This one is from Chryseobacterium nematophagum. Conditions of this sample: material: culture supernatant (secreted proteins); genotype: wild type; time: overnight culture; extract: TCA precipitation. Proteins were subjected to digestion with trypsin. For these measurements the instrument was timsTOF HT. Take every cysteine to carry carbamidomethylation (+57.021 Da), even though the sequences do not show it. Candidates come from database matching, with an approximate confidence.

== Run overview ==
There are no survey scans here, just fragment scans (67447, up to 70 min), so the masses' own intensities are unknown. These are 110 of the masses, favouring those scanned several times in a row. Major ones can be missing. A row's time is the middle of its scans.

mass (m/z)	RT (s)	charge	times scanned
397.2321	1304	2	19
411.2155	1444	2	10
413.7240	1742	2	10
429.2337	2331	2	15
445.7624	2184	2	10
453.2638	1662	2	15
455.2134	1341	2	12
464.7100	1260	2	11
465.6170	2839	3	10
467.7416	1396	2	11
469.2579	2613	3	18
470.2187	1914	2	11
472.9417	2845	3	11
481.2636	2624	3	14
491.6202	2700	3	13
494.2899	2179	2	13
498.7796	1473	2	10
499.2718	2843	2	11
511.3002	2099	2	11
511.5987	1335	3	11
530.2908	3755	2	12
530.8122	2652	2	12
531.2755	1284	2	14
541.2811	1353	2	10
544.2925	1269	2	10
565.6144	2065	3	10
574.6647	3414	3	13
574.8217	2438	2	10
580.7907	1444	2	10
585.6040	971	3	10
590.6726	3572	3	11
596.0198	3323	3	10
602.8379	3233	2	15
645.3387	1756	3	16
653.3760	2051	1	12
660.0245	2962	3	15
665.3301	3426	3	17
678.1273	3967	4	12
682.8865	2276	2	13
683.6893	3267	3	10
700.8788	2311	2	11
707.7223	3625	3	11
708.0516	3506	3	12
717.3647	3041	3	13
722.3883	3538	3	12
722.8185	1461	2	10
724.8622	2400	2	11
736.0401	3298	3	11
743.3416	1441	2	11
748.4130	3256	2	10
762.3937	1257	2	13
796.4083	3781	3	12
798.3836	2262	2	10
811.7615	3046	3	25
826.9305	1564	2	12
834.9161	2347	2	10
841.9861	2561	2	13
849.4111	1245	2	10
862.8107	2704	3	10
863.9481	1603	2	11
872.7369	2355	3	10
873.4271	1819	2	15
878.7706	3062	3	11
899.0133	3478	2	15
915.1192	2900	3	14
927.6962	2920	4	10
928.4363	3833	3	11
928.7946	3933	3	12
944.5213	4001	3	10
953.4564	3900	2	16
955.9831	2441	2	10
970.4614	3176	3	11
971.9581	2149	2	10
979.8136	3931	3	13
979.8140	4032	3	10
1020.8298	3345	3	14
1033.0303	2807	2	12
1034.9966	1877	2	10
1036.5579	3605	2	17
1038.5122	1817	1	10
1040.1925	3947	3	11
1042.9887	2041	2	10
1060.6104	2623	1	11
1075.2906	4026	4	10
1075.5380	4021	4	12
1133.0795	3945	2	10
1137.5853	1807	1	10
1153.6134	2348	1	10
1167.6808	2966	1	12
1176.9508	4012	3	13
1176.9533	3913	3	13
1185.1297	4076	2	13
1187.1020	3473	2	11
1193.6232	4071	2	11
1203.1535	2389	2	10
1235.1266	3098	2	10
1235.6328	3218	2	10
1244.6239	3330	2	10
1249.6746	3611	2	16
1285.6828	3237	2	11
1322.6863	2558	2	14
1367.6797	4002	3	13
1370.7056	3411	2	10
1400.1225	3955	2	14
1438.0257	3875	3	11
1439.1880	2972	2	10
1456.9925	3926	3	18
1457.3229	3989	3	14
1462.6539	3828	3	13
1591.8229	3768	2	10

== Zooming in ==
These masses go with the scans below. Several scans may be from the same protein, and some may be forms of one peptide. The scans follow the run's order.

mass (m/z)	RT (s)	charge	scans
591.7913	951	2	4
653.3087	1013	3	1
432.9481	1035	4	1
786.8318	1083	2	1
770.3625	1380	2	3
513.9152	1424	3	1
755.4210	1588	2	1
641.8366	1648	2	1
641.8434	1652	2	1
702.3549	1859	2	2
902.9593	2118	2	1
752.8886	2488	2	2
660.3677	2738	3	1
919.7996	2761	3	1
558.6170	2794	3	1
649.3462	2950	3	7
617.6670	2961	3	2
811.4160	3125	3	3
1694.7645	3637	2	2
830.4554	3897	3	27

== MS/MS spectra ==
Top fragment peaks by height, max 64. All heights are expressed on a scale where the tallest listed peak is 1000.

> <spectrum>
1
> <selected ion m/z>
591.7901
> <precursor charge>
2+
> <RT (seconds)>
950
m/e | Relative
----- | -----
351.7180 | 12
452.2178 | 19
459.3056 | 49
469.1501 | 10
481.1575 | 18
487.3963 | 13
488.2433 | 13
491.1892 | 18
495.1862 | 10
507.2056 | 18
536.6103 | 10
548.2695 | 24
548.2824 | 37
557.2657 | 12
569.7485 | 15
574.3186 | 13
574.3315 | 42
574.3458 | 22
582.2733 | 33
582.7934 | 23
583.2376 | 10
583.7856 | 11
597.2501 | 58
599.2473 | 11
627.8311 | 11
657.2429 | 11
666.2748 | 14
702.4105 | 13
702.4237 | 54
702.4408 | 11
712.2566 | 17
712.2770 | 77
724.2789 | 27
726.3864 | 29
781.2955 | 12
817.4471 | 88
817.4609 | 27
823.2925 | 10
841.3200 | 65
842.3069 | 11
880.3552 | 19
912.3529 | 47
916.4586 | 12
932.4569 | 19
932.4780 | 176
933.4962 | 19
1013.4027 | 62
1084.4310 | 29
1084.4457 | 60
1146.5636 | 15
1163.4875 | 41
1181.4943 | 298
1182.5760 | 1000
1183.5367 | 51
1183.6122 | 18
Peptide matches:
1. SYDDKDGVKR 99%
Protein: Single-stranded DNA-binding protein (ssb, A0A3M7TI54)
Peak labels: y6++ at 351.7180, y4 at 459.3056, b4 at 481.1575, y9++ at 548.2695, y5 at 574.3315, p-H2O++ at 582.7934, y6 at 702.4237, b6 at 724.2789, b7 at 781.2955, y7 at 817.4471, b8 at 880.3552, y8 at 932.4780, p at 1182.5760

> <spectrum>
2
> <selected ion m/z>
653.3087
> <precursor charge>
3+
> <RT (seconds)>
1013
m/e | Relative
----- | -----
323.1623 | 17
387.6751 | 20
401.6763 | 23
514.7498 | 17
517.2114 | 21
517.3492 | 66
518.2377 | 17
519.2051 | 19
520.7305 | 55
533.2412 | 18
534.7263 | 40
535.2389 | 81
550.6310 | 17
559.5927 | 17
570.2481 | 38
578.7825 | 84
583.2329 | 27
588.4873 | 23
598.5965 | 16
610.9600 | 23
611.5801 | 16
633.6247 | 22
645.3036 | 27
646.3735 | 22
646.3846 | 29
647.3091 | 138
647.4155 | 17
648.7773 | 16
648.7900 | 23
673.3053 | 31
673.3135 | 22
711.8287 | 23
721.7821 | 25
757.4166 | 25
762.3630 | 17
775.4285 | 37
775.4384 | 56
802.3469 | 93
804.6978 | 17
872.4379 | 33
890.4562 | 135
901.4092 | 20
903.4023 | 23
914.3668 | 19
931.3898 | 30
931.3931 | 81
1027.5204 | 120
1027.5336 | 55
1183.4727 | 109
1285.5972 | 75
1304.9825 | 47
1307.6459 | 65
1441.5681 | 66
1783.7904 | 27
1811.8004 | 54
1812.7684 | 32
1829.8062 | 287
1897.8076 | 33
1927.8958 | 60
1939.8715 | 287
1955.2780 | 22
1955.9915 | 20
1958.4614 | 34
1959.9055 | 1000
Peptide matches:
1. REYSHEEHDEEIRTK 99%
Protein: Polyribonucleotide nucleotidyltransferase (pnp, A0A3M7LB78)
Peak labels: b6++ at 401.6763, y4 at 517.3492, b4-H2O at 518.2377, b8++ at 534.7263, y9++ at 578.7825, b9-H2O++ at 583.2329, y5 at 646.3846, p-H2O+++ at 647.3091, b5 at 673.3053, y11++ at 711.8287, y6-H2O at 757.4166, y6 at 775.4285, b6 at 802.3469, y7-H2O at 872.4379, y7 at 890.4562, y14++ at 901.4092, b7-NH3 at 914.3668, b7 at 931.3898, y8 at 1027.5204, b9 at 1183.4727, y10 at 1285.5972, b11 at 1441.5681, y14-H2O at 1783.7904, b14 at 1811.8004

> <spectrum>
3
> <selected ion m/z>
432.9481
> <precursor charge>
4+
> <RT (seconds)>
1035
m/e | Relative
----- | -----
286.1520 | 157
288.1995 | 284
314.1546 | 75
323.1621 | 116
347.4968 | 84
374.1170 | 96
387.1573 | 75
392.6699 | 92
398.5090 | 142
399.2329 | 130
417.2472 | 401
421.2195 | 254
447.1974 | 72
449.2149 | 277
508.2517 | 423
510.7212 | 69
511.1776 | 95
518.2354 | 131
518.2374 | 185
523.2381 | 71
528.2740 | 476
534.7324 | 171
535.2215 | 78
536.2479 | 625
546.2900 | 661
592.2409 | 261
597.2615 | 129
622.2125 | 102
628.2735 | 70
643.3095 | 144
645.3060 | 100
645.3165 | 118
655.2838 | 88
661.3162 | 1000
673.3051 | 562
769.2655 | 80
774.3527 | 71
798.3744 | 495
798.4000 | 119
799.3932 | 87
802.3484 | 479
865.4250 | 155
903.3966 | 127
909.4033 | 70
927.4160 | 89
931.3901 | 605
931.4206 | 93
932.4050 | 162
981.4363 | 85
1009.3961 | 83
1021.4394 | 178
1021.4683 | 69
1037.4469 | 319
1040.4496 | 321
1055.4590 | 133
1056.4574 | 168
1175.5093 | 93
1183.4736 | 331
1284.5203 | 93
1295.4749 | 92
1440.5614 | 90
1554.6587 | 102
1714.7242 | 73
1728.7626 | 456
Compared with scan 2, the neutral mass is about 229.14 Da lighter. The peaks in common include scan 2's b5, b6, b7, b8++ and b9. Moved by the same mass: that scan's y5 to 417.2472 (y3 here), y6 to 546.2900 (y4 here), y7 to 661.3162 (y5 here), y8 to 798.3744 (y6 here), y10 to 1056.4574 (y8 here).
Peptide matches:
1. REYSHEEHDEEIR 99%
Protein: Polyribonucleotide nucleotidyltransferase (pnp, A0A3M7LB78)
Peak labels: b2 at 286.1520, y2 at 288.1995, internal-DEE at 374.1170, b6-H2O++ at 392.6699, y9+++ at 398.5090, y3-H2O at 399.2329, y3 at 417.2472, a3 at 421.2195, b3 at 449.2149, a4 at 508.2517, internal-EEHD at 511.1776, b4-H2O at 518.2354, y4-H2O at 528.2740, b8++ at 534.7324, b4 at 536.2479, y4 at 546.2900, b9++ at 592.2409, y9++ at 597.2615, y5-H2O at 643.3095, a5 at 645.3060, y5 at 661.3162, b5 at 673.3051, a6 at 774.3527, y6 at 798.3744, b6 at 802.3484, a7 at 903.3966, y7-H2O at 909.4033, y7 at 927.4160, b7 at 931.3901, y8 at 1056.4574, y9-H2O at 1175.5093, b9 at 1183.4736, b10-NH3 at 1295.4749, b12 at 1554.6587, p at 1728.7626

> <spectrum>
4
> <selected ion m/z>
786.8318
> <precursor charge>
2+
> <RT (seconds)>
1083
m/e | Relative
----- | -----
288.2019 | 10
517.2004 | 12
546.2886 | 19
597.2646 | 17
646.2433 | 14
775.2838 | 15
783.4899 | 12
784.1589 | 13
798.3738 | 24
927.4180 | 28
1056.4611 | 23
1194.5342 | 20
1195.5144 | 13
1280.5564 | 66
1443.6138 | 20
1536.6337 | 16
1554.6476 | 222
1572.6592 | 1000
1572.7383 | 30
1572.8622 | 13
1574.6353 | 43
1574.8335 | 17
Against scan 3, the neutral mass is about 156.11 Da lighter. Shared peaks include that scan's y2, y4, y6, y7, y8 and y9++. Shifted by that mass: that scan's b5 to 517.2004 (b4 here), b6 to 646.2433 (b5 here), b7 to 775.2838 (b6 here).
Peptide matches:
1. EYSHEEHDEEIR 99%
Protein: Polyribonucleotide nucleotidyltransferase (pnp, A0A3M7LB78)
Peak labels: y2 at 288.2019, b4 at 517.2004, y4 at 546.2886, y9++ at 597.2646, b5 at 646.2433, b6 at 775.2838, y6 at 798.3738, y7 at 927.4180, y8 at 1056.4611, y10 at 1280.5564, y11 at 1443.6138, p at 1572.6592

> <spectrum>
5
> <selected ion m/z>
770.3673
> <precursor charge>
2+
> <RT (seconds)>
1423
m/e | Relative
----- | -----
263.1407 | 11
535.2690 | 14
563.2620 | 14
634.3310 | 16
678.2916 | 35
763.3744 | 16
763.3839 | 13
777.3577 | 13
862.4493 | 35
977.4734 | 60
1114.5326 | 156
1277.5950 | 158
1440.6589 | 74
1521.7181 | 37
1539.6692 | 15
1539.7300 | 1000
Peptide matches:
1. VYYHDVEKEAMR 99%
Protein: Polyribonucleotide nucleotidyltransferase (pnp, A0A3M7LB78)
Peak labels: b2 at 263.1407, a4 at 535.2690, b4 at 563.2620, y5 at 634.3310, b5 at 678.2916, y6 at 763.3744, b6 at 777.3577, y7 at 862.4493, y8 at 977.4734, y9 at 1114.5326, y10 at 1277.5950, y11 at 1440.6589, p at 1539.7300

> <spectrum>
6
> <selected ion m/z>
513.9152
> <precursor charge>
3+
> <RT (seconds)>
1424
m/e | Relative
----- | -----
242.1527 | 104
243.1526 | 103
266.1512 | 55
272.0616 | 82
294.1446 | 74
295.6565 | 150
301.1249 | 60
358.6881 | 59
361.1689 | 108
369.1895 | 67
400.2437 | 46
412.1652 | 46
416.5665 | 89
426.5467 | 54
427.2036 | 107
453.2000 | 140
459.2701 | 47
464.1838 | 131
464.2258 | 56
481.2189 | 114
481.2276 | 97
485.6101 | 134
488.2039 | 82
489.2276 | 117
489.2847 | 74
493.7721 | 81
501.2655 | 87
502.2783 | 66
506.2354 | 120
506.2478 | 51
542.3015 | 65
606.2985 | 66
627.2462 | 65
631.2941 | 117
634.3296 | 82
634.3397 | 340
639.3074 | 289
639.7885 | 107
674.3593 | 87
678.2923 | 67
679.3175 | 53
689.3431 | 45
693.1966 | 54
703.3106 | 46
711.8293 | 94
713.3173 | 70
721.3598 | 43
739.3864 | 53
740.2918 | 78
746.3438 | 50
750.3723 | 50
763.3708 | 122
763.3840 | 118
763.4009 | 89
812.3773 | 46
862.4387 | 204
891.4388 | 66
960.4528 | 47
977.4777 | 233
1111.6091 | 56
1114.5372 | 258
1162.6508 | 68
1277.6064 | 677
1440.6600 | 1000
The same neutral mass as scan 5, at another charge and at about the same time. Recurring here: that scan's b5, y5, y6, y7, y8, y9, y10 and y11.
Peptide matches:
1. VYYHDVEKEAMR 99%
Protein: Polyribonucleotide nucleotidyltransferase (pnp, A0A3M7LB78)
Peak labels: y4 at 506.2354, y5 at 634.3296, y10++ at 639.3074, b5 at 678.2923, y11-H2O++ at 711.8293, y6-NH3 at 746.3438, y6 at 763.3708, y7 at 862.4387, y8-NH3 at 960.4528, y8 at 977.4777, y9 at 1114.5372, y10 at 1277.6064, y11 at 1440.6600

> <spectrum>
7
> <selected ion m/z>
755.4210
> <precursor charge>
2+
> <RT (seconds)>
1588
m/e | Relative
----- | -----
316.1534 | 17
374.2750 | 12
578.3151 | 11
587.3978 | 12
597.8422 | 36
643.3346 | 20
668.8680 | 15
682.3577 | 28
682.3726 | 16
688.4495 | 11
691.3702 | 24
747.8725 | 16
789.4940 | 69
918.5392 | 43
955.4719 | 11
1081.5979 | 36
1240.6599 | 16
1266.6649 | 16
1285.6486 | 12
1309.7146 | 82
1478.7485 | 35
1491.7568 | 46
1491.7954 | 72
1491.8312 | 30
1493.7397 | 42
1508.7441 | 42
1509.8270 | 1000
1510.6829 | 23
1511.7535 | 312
Peptide matches:
1. SIDLYETTGRKVK 99%
Protein: T9SS C-terminal target domain-containing protein (D1632_17135, A0A3M7L7G4)
Peak labels: b3 at 316.1534, y3 at 374.2750, y5 at 587.3978, y10++ at 597.8422, b12++ at 682.3577, y6 at 688.4495, y7 at 789.4940, y8 at 918.5392, y9 at 1081.5979, y11 at 1309.7146, p at 1509.8270

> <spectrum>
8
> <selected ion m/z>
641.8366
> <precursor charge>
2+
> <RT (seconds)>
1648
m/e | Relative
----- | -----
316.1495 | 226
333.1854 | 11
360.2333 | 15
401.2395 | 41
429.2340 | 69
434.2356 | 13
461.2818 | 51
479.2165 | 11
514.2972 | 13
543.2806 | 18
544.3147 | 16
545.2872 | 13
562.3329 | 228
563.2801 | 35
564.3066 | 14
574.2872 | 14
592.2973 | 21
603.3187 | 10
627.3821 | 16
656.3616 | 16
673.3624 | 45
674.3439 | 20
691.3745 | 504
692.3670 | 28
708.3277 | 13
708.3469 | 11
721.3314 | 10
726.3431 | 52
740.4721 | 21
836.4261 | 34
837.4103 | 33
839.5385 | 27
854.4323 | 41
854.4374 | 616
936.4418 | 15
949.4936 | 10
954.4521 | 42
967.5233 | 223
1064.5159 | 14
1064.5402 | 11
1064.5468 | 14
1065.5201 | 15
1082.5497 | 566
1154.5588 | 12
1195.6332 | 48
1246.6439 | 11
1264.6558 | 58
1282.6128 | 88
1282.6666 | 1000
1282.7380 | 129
Compared with scan 7, this peptide measures about 227.17 Da lighter. Shared peaks include scan 7's b3. Moved by the same mass: scan 7's y5 to 360.2333 (y3 here), y6 to 461.2818 (y4 here), y7 to 562.3329 (y5 here), y8 to 691.3745 (y6 here), y9 to 854.4374 (y7 here).
Peptide matches:
1. SIDLYETTGRK 99%
Protein: T9SS C-terminal target domain-containing protein (D1632_17135, A0A3M7L7G4)
Peak labels: b3 at 316.1495, y3 at 360.2333, a4 at 401.2395, b4 at 429.2340, y4 at 461.2818, y5-H2O at 544.3147, y5 at 562.3329, a5 at 564.3066, b5-H2O at 574.2872, b5 at 592.2973, y6-H2O at 673.3624, y6-NH3 at 674.3439, y6 at 691.3745, b6 at 721.3314, y7-H2O at 836.4261, y7-NH3 at 837.4103, y7 at 854.4374, y8 at 967.5233, y9-H2O at 1064.5402, y9-NH3 at 1065.5201, y9 at 1082.5497, y10 at 1195.6332, p at 1282.6666

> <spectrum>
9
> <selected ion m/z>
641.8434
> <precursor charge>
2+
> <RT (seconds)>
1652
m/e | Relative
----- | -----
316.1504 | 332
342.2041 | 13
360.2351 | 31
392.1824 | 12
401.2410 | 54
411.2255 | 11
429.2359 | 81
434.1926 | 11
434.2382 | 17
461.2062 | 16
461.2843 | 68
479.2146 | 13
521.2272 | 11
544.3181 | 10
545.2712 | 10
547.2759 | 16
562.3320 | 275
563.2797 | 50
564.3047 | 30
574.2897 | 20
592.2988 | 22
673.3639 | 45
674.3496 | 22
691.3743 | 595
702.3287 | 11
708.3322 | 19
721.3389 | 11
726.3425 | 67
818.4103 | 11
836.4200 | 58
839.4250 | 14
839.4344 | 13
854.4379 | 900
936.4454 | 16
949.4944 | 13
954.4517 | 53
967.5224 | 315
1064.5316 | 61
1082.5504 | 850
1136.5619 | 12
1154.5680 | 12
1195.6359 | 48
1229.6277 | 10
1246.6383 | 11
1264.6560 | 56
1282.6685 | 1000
Same precursor as scan 8 and at about the same time. Shared peaks include scan 8's y3, y4, y5, y6, y7, y8, y9 and y10.
Peptide matches:
1. SIDLYETTGRK 99%
Protein: T9SS C-terminal target domain-containing protein (D1632_17135, A0A3M7L7G4)
Peak labels: b3 at 316.1504, internal-IDL at 342.2041, y3 at 360.2351, internal-DLY at 392.1824, a4 at 401.2410, b4-H2O at 411.2255, b4 at 429.2359, y4 at 461.2843, internal-DLYE at 521.2272, y5-H2O at 544.3181, y5 at 562.3320, a5 at 564.3047, b5-H2O at 574.2897, b5 at 592.2988, y6-H2O at 673.3639, y6-NH3 at 674.3496, y6 at 691.3743, b6 at 721.3389, y7-H2O at 836.4200, y7 at 854.4379, y8 at 967.5224, y9-H2O at 1064.5316, y9 at 1082.5504, b10 at 1136.5619, y10 at 1195.6359, p at 1282.6685

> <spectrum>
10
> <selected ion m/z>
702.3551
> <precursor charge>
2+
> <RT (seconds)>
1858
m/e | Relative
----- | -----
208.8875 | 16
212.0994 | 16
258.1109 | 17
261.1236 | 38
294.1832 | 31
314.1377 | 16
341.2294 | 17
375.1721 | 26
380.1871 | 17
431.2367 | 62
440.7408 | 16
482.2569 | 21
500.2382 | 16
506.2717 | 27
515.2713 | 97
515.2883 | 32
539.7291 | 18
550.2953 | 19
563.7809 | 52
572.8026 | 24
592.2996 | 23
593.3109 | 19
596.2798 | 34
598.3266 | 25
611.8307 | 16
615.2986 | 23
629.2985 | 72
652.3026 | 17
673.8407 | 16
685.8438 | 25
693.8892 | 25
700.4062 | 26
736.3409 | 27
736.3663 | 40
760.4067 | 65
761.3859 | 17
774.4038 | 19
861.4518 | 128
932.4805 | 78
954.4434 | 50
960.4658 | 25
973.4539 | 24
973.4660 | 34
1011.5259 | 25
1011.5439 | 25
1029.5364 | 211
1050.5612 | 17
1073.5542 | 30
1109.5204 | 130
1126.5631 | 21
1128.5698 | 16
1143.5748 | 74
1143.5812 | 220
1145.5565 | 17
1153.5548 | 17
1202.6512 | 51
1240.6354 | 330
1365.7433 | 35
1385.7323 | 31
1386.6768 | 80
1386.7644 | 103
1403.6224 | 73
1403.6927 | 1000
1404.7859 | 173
Peptide matches:
1. YPNPATETVHFK 99%
Protein: T9SS C-terminal target domain-containing protein (D1632_17135, A0A3M7L7G4)
Peak labels: b2 at 261.1236, y2 at 294.1832, b3 at 375.1721, y3 at 431.2367, internal-PATET at 500.2382, y9-H2O++ at 506.2717, y9++ at 515.2713, y10-NH3++ at 563.7809, b11++ at 629.2985, y6 at 760.4067, y7 at 861.4518, y8 at 932.4805, b9 at 973.4660, y9-H2O at 1011.5259, y9 at 1029.5364, y10-NH3 at 1126.5631, y10 at 1143.5812, y11 at 1240.6354, p at 1403.6927

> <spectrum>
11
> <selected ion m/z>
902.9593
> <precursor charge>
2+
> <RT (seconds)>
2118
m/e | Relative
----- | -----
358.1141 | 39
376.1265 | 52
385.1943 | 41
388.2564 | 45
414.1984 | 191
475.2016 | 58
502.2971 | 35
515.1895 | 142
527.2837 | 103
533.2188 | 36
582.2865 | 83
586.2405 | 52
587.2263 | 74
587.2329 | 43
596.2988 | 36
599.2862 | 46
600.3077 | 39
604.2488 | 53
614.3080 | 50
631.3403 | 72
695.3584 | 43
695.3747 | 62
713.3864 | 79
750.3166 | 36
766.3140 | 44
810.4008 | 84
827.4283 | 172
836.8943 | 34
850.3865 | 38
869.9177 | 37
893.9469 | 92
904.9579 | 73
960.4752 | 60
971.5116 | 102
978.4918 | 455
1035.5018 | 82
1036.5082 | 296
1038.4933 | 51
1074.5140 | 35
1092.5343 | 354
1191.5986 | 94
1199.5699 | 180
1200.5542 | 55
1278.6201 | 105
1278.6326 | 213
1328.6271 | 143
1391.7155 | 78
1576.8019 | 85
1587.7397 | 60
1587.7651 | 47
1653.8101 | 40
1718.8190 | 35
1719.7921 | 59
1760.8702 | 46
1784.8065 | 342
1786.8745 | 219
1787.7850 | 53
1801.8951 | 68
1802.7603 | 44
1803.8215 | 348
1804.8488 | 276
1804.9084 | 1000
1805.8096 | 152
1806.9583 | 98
Peptide matches:
1. IDGQLSVNPSYENLQK 99%
Protein: Polyribonucleotide nucleotidyltransferase (pnp, A0A3M7LB78)
Peak labels: y3 at 388.2564, b4 at 414.1984, y4 at 502.2971, b5 at 527.2837, y10++ at 596.2988, b6 at 614.3080, y5 at 631.3403, b7-H2O at 695.3747, b7 at 713.3864, b8-NH3 at 810.4008, b8 at 827.4283, p-H2O++ at 893.9469, y8-H2O at 960.4752, y8 at 978.4918, y9-H2O at 1074.5140, y9 at 1092.5343, y10 at 1191.5986, y11 at 1278.6326, y12 at 1391.7155, y14 at 1576.8019, p at 1804.9084

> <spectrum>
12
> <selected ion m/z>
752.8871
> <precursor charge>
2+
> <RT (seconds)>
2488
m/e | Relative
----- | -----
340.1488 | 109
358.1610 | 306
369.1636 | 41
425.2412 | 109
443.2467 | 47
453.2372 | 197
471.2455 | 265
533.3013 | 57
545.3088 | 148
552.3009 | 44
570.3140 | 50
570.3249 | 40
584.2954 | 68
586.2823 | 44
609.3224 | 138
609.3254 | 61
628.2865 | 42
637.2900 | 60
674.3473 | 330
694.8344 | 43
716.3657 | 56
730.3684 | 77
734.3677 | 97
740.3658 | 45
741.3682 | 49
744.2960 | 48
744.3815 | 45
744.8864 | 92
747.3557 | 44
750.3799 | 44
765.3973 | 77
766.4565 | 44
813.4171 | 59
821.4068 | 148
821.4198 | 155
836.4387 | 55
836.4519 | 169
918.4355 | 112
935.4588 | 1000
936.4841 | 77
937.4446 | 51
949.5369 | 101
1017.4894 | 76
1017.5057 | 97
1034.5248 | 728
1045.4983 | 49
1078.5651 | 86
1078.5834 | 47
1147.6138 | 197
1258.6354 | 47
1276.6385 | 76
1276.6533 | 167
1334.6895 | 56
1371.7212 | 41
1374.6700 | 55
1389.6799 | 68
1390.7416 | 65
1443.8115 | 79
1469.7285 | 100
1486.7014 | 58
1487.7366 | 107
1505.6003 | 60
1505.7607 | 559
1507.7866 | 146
Peptide matches:
1. EVEIVNFENGNIK 99%
Protein: Single-stranded DNA-binding protein (ssb, A0A3M7TI54)
Peak labels: b3-H2O at 340.1488, b3 at 358.1610, b4-H2O at 453.2372, b4 at 471.2455, y5 at 545.3088, b5-H2O at 552.3009, b5 at 570.3140, y6 at 674.3473, b7-H2O at 813.4171, y7 at 821.4198, y8-NH3 at 918.4355, y8 at 935.4588, y9-NH3 at 1017.5057, y9 at 1034.5248, y10 at 1147.6138, y11-H2O at 1258.6354, y11 at 1276.6533
Looks chimeric with: GNQQEINLSFVEK/2 at m/z 753.38, with y5 at 609.3254, y7 at 836.4519, y8 at 949.5369, y9 at 1078.5834, y11 at 1334.6895

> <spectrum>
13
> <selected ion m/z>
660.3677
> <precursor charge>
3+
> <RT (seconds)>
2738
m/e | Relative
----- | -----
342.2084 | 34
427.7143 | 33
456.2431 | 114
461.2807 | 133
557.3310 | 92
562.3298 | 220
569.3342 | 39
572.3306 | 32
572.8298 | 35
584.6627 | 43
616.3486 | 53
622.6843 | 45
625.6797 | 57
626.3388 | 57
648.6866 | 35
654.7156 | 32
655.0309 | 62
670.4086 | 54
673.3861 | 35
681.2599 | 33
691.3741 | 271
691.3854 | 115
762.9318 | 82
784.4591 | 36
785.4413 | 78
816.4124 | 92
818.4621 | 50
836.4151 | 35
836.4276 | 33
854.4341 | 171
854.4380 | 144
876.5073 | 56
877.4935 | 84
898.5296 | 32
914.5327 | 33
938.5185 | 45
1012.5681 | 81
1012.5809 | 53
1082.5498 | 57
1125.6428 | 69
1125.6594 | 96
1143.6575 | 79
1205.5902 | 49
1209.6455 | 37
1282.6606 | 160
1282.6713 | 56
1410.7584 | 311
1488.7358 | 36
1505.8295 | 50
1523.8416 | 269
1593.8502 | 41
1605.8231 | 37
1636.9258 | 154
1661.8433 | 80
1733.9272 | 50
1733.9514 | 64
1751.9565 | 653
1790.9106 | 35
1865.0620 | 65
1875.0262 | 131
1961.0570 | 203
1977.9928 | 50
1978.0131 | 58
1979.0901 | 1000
Compared with scan 9, this peptide measures about 696.41 Da heavier. The peaks in common include that scan's y4, y5, y6, y7 and y9. Shifted by that mass: scan 9's b3 to 1012.5681 (b9 here), b4 to 1125.6594 (b10 here).
Peptide matches:
1. NIDLIKSIDLYETTGRK 99%
Protein: T9SS C-terminal target domain-containing protein (D1632_17135, A0A3M7L7G4)
Peak labels: b4 at 456.2431, y4 at 461.2807, y5 at 562.3298, b5 at 569.3342, y6 at 691.3741, b7 at 784.4591, y7-H2O at 836.4276, y7 at 854.4380, b9 at 1012.5681, y9 at 1082.5498, b10 at 1125.6594, y11 at 1282.6606, y12 at 1410.7584, y13-H2O at 1505.8295, y13 at 1523.8416, y14 at 1636.9258, y15-H2O at 1733.9514, y15 at 1751.9565, y16 at 1865.0620, p at 1979.0901

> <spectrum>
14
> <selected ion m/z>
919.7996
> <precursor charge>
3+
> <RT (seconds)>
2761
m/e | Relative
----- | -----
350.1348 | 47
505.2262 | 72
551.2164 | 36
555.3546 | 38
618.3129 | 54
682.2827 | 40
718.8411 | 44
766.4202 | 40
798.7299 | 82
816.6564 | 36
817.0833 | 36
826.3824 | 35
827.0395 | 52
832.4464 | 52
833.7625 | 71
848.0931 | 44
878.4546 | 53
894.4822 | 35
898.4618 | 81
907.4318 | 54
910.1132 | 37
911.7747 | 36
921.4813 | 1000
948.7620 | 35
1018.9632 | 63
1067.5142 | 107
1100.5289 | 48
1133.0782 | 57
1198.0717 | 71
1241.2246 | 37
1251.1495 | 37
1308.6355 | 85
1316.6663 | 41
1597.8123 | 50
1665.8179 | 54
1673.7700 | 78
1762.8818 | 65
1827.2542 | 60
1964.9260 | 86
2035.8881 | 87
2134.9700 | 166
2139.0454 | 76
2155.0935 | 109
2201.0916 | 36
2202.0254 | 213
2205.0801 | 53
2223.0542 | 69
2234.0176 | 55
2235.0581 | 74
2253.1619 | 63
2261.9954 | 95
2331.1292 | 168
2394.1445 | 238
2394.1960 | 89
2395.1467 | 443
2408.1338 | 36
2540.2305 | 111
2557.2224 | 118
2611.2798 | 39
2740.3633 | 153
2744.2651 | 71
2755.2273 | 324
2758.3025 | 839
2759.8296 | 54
Peptide matches: not identified

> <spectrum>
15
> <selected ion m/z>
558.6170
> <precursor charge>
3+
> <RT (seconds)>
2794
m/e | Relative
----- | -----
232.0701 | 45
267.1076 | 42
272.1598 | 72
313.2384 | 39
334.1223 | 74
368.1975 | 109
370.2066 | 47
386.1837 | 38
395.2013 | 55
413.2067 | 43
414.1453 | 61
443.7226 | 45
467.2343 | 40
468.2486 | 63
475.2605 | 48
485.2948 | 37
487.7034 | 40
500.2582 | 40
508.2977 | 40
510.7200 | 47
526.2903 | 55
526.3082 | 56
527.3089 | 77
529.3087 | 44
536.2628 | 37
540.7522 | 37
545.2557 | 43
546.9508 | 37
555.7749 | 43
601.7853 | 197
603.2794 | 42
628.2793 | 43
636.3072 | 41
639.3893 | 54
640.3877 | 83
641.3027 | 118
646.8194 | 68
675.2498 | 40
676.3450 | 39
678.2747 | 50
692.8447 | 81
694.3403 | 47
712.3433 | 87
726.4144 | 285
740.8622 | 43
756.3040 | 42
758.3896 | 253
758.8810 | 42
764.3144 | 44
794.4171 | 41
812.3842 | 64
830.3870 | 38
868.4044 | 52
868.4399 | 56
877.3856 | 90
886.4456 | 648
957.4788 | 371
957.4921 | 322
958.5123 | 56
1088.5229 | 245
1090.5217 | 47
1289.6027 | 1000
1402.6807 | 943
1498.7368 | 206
Peptide matches:
1. SALLSNMACSLIEHK 99%
Protein: Large ribosomal subunit protein bL17 (rplQ, A0A3M7TBT7)
Peak labels: internal-EH at 267.1076, b3 at 272.1598, y3-H2O at 395.2013, y3 at 413.2067, y7++ at 443.7226, y4 at 526.2903, y10++ at 601.7853, y11-H2O++ at 636.3072, y5 at 639.3893, y12-H2O++ at 692.8447, y6 at 726.4144, y13++ at 758.3896, y7-H2O at 868.4399, y7 at 886.4456, y8 at 957.4788, y9 at 1088.5229, y11 at 1289.6027, y12 at 1402.6807, y13-NH3 at 1498.7368

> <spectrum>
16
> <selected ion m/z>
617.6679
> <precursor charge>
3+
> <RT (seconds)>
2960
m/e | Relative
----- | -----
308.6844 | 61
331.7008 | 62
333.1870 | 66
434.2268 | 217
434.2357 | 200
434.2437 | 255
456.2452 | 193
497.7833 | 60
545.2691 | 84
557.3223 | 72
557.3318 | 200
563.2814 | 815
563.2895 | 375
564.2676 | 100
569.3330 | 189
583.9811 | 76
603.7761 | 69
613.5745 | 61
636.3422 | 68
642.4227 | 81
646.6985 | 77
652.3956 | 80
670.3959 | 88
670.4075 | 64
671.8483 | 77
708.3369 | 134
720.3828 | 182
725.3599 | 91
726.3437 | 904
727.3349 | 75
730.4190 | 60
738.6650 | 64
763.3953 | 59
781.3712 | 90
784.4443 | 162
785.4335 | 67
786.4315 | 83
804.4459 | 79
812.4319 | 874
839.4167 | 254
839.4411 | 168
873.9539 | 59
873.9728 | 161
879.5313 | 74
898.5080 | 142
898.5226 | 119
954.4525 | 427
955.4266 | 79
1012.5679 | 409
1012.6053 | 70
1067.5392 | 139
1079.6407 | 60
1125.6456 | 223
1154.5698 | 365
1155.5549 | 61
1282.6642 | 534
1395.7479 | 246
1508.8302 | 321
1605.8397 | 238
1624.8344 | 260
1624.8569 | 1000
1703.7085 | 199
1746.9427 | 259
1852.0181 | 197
Relative to scan 13, this peptide measures about 128.10 Da lighter. Shared peaks include that scan's b4, b5, b9 and b10. Moved by the same mass: that scan's y4 to 333.1870 (y3 here), y5 to 434.2357 (y4 here), y6 to 563.2814 (y5 here), y7 to 726.3437 (y6 here), y9 to 954.4525 (y8 here).
Peptide matches:
1. NIDLIKSIDLYETTGR 99%
Protein: T9SS C-terminal target domain-containing protein (D1632_17135, A0A3M7L7G4)
Peak labels: y3 at 333.1870, y4 at 434.2357, b4 at 456.2452, b9-H2O++ at 497.7833, y5-H2O at 545.2691, y5 at 563.2814, b5 at 569.3330, b11-NH3++ at 636.3422, y6-H2O at 708.3369, y6 at 726.3437, y14++ at 812.4319, b8-H2O at 879.5313, y8 at 954.4525, b9 at 1012.5679, y9 at 1067.5392, b10 at 1125.6456, y10 at 1154.5698, y11 at 1282.6642, y12 at 1395.7479, y13 at 1508.8302, y14-H2O at 1605.8397

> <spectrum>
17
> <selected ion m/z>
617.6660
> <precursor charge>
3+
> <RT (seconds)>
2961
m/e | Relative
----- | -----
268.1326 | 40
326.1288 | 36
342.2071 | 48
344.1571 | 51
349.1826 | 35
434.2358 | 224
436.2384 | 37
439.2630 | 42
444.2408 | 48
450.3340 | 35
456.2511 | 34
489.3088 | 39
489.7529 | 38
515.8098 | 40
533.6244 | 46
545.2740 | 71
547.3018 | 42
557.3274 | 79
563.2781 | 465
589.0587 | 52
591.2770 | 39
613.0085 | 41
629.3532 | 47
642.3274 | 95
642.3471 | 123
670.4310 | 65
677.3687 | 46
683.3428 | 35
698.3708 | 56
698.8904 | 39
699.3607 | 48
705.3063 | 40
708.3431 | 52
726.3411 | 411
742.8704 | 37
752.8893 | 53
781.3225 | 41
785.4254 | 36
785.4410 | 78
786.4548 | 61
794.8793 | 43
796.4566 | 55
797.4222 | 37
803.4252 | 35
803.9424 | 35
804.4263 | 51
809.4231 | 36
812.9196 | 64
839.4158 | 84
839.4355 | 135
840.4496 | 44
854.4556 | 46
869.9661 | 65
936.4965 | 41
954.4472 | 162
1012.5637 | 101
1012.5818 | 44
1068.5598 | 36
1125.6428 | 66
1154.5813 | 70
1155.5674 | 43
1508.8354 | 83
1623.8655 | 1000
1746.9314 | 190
The same precursor as scan 16 and at about the same time. Shared peaks include scan 16's b9, b10, y4, y5, y6, y8, y10 and y13.
Peptide matches:
1. NIDLIKSIDLYETTGR 99%
Protein: T9SS C-terminal target domain-containing protein (D1632_17135, A0A3M7L7G4)
Peak labels: b3-NH3 at 326.1288, y4 at 434.2358, b4 at 456.2511, y5-H2O at 545.2740, y5 at 563.2781, y12++ at 698.3708, y6-H2O at 708.3431, y6 at 726.3411, y14-H2O++ at 803.4252, y7 at 839.4355, y8 at 954.4472, b9 at 1012.5637, b10 at 1125.6428, y10 at 1154.5813, y13 at 1508.8354, y14 at 1623.8655

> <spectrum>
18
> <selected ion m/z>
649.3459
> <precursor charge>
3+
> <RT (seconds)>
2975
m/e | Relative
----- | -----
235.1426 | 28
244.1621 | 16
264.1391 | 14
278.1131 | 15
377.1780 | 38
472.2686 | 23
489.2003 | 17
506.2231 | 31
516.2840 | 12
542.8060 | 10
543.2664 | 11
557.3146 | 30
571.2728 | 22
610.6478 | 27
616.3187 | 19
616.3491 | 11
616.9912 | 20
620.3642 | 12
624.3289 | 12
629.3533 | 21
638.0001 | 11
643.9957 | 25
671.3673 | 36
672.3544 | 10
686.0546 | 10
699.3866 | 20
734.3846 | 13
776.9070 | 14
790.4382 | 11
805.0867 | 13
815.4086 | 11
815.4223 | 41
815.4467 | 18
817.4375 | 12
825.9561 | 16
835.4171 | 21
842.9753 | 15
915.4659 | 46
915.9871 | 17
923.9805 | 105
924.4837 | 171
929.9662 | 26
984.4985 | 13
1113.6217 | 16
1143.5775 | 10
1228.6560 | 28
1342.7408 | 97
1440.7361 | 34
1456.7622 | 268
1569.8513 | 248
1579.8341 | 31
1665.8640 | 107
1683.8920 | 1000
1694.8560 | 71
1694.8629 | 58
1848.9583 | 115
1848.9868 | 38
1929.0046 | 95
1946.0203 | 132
Peptide matches: no peptide assigned

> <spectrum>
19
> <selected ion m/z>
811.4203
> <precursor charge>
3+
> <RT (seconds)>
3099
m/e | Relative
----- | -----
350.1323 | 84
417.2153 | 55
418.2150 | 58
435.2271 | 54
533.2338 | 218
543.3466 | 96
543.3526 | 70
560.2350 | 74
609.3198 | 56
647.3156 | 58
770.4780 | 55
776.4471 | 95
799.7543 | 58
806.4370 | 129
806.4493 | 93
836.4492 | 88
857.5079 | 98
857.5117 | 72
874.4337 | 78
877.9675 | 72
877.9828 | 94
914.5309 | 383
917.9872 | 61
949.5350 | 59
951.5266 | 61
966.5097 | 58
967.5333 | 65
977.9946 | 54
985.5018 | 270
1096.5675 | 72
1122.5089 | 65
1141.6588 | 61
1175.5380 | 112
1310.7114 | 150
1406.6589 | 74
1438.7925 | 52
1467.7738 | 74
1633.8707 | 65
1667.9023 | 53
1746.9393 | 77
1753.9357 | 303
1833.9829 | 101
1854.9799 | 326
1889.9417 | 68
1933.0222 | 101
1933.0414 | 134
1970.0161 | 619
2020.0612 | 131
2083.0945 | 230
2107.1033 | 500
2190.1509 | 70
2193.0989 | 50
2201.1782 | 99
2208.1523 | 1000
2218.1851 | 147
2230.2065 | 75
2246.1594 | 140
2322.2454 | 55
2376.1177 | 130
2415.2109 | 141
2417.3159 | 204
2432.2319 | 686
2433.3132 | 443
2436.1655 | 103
Peptide matches:
1. EGYIDTSDLKPGNYYLEITLK 90%
Protein: T9SS C-terminal target domain-containing protein (D1632_17135, A0A3M7L7G4)
Peak labels: b3 at 350.1323, b5-H2O at 560.2350, y13++ at 776.4471, y17++ at 985.5018, b10 at 1122.5089, y11 at 1310.7114, y12 at 1438.7925, y15 at 1753.9357, y16 at 1854.9799, y17 at 1970.0161, y18 at 2083.0945, y19 at 2246.1594, p at 2432.2319
Looks chimeric with: TNPGYPIEYSAVNIGSNLPVTVK/3 at m/z 811.76, with b5 at 533.2338, y5 at 543.3526, y7 at 770.4780, y8 at 857.5079, y9 at 914.5309, y11 at 1141.6588, b13 at 1406.6589, y21 at 2218.1851

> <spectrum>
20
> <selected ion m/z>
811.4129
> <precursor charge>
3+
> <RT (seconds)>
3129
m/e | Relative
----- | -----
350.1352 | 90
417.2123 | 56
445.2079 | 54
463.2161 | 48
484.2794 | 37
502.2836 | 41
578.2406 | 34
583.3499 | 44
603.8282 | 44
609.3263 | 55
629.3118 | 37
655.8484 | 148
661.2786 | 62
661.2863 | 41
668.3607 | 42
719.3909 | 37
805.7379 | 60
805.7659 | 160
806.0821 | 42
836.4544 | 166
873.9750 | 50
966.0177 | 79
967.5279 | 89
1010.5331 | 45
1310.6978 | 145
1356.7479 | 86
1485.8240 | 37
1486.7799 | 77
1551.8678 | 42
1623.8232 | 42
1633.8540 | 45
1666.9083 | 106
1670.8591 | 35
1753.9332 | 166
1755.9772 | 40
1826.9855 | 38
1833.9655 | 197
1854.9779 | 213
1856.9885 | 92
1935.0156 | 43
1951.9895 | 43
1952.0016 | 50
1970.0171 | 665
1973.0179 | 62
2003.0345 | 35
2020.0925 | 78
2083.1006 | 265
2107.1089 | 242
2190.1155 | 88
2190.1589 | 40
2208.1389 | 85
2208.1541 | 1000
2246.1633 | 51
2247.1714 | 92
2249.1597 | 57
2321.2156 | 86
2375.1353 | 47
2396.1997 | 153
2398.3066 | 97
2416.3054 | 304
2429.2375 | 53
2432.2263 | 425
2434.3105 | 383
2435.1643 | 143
The same precursor as scan 19 and at about the same time. Shared peaks include scan 19's b3, y11, y15, y16, y17, y18 and y19.
Peptide matches:
1. EGYIDTSDLKPGNYYLEITLK 90%
Protein: T9SS C-terminal target domain-containing protein (D1632_17135, A0A3M7L7G4)
Peak labels: b3 at 350.1352, b4-H2O at 445.2079, b4 at 463.2161, b5 at 578.2406, y11++ at 655.8484, b6-H2O at 661.2863, p-NH3+++ at 805.7379, y11 at 1310.6978, y13 at 1551.8678, y14 at 1666.9083, y15 at 1753.9332, y16 at 1854.9779, y17-H2O at 1952.0016, y17 at 1970.0171, y18 at 2083.1006, y19 at 2246.1633, y19 iso1 at 2247.1714, p at 2432.2263
Looks chimeric with: LITSSVSLKGNQQEINLSFVEK/3 at m/z 812.11, with b5 at 502.2836, y5 at 609.3263, y7 at 836.4544, b13 at 1356.7479, y14 at 1633.8540, y16 at 1833.9655, y19 at 2107.1089, y20 at 2208.1541

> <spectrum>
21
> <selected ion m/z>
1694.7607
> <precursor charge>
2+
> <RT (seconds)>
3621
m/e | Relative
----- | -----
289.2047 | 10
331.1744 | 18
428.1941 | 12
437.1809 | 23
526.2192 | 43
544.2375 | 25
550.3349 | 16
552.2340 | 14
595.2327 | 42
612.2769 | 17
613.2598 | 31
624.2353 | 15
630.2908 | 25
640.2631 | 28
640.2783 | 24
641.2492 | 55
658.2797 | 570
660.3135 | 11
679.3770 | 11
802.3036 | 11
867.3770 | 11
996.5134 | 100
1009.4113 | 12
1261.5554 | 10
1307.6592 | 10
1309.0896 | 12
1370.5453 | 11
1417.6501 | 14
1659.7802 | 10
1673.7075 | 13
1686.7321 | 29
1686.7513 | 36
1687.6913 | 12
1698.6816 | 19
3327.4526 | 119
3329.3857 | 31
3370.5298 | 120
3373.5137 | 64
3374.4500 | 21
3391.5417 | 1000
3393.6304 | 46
Peptide matches: unassigned
Some peaks fit a peptide that may have been co-isolated: ETQNANWTNFYSNIQGFNYVPGYEYVLR/2 at m/z 1694.28, with b5 at 544.2375, y4 at 550.3349, b6 at 658.2797, y5 at 679.3770, y8 at 996.5134

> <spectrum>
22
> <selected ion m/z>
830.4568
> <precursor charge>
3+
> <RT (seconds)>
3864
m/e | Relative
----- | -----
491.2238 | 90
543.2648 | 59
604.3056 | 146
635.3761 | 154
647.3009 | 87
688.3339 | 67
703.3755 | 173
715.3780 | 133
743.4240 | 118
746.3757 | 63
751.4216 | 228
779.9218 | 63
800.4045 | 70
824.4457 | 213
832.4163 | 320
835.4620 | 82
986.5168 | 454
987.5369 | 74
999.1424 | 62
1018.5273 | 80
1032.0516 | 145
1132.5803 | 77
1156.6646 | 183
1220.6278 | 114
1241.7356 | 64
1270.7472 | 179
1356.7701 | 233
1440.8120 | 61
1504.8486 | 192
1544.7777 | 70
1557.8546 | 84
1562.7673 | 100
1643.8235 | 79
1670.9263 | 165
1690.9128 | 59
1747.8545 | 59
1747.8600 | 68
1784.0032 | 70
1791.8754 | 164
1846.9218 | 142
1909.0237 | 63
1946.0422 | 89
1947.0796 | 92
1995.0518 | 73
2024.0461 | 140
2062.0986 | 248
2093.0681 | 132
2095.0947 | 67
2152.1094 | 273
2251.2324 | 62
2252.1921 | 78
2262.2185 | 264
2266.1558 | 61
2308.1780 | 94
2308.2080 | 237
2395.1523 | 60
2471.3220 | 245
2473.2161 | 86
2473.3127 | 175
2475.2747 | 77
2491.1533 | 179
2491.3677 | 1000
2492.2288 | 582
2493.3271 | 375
Peptide matches:
1. LNSIDYLLKPILDEDLSSAIEK 90%
Protein: DNA-binding response regulator (D1632_02310, A0A3M7LDM1)
Peak labels: b6-H2O at 688.3339, y13++ at 715.3780, p-H2O+++ at 824.4457, b11 at 1270.7472, y14 at 1557.8546, y15 at 1670.9263, y16 at 1784.0032, y17 at 1947.0796, y18 at 2062.0986, y20 at 2262.2185
Looks chimeric with: KLAASEKSEVIISFPNSEGILEK/3 at m/z 830.45, with y9 at 986.5168, b11 at 1156.6646, y11 at 1220.6278, b13 at 1356.7701

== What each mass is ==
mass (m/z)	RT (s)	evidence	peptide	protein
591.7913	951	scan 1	SYDDKDGVKR	ssb
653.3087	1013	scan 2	REYSHEEHDEEIRTK	pnp
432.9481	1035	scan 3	REYSHEEHDEEIR	pnp
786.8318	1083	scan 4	EYSHEEHDEEIR	pnp
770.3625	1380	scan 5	VYYHDVEKEAMR	pnp
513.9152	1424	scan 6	VYYHDVEKEAMR	pnp
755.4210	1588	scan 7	SIDLYETTGRKVK	T9SS C-terminal target domain-containing protein (A0A3M7L7G4)
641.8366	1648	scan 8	SIDLYETTGRK	T9SS C-terminal target domain-containing protein (A0A3M7L7G4)
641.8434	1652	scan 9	SIDLYETTGRK	T9SS C-terminal target domain-containing protein (A0A3M7L7G4)
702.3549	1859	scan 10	YPNPATETVHFK	T9SS C-terminal target domain-containing protein (A0A3M7L7G4)
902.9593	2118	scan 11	IDGQLSVNPSYENLQK	pnp
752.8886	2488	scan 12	EVEIVNFENGNIK	ssb
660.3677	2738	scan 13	NIDLIKSIDLYETTGRK	T9SS C-terminal target domain-containing protein (A0A3M7L7G4)
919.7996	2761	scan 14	not assigned	-
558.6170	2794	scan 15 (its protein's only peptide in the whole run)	SALLSNMACSLIEHK	rplQ (rests on one peptide)
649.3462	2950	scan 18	not assigned	-
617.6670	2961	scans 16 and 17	NIDLIKSIDLYETTGR	T9SS C-terminal target domain-containing protein (A0A3M7L7G4)
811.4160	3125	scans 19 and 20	EGYIDTSDLKPGNYYLEITLK	T9SS C-terminal target domain-containing protein (A0A3M7L7G4)
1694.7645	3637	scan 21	not assigned	-
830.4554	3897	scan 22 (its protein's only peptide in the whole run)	LNSIDYLLKPILDEDLSSAIEK	DNA-binding response regulator (A0A3M7LDM1) (rests on one peptide)

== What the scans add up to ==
- Scans 1 and 12: 2 peptides of Single-stranded DNA-binding protein (ssb, A0A3M7TI54). These scans cover residues 16-28 and 85-94 of its 110 residues.
- Scans 2, 3, 4, 5, 6 and 11: 5 peptides of Polyribonucleotide nucleotidyltransferase (pnp, A0A3M7LB78). These scans cover residues 160-175, 236-250 and 303-314 of its 735 residues.
- Scans 7, 8, 9, 10, 13, 16, 17, 19 and 20: 6 peptides of T9SS C-terminal target domain-containing protein (D1632_17135, A0A3M7L7G4). These scans cover residues 186-216 and 222-242 of its 254 residues.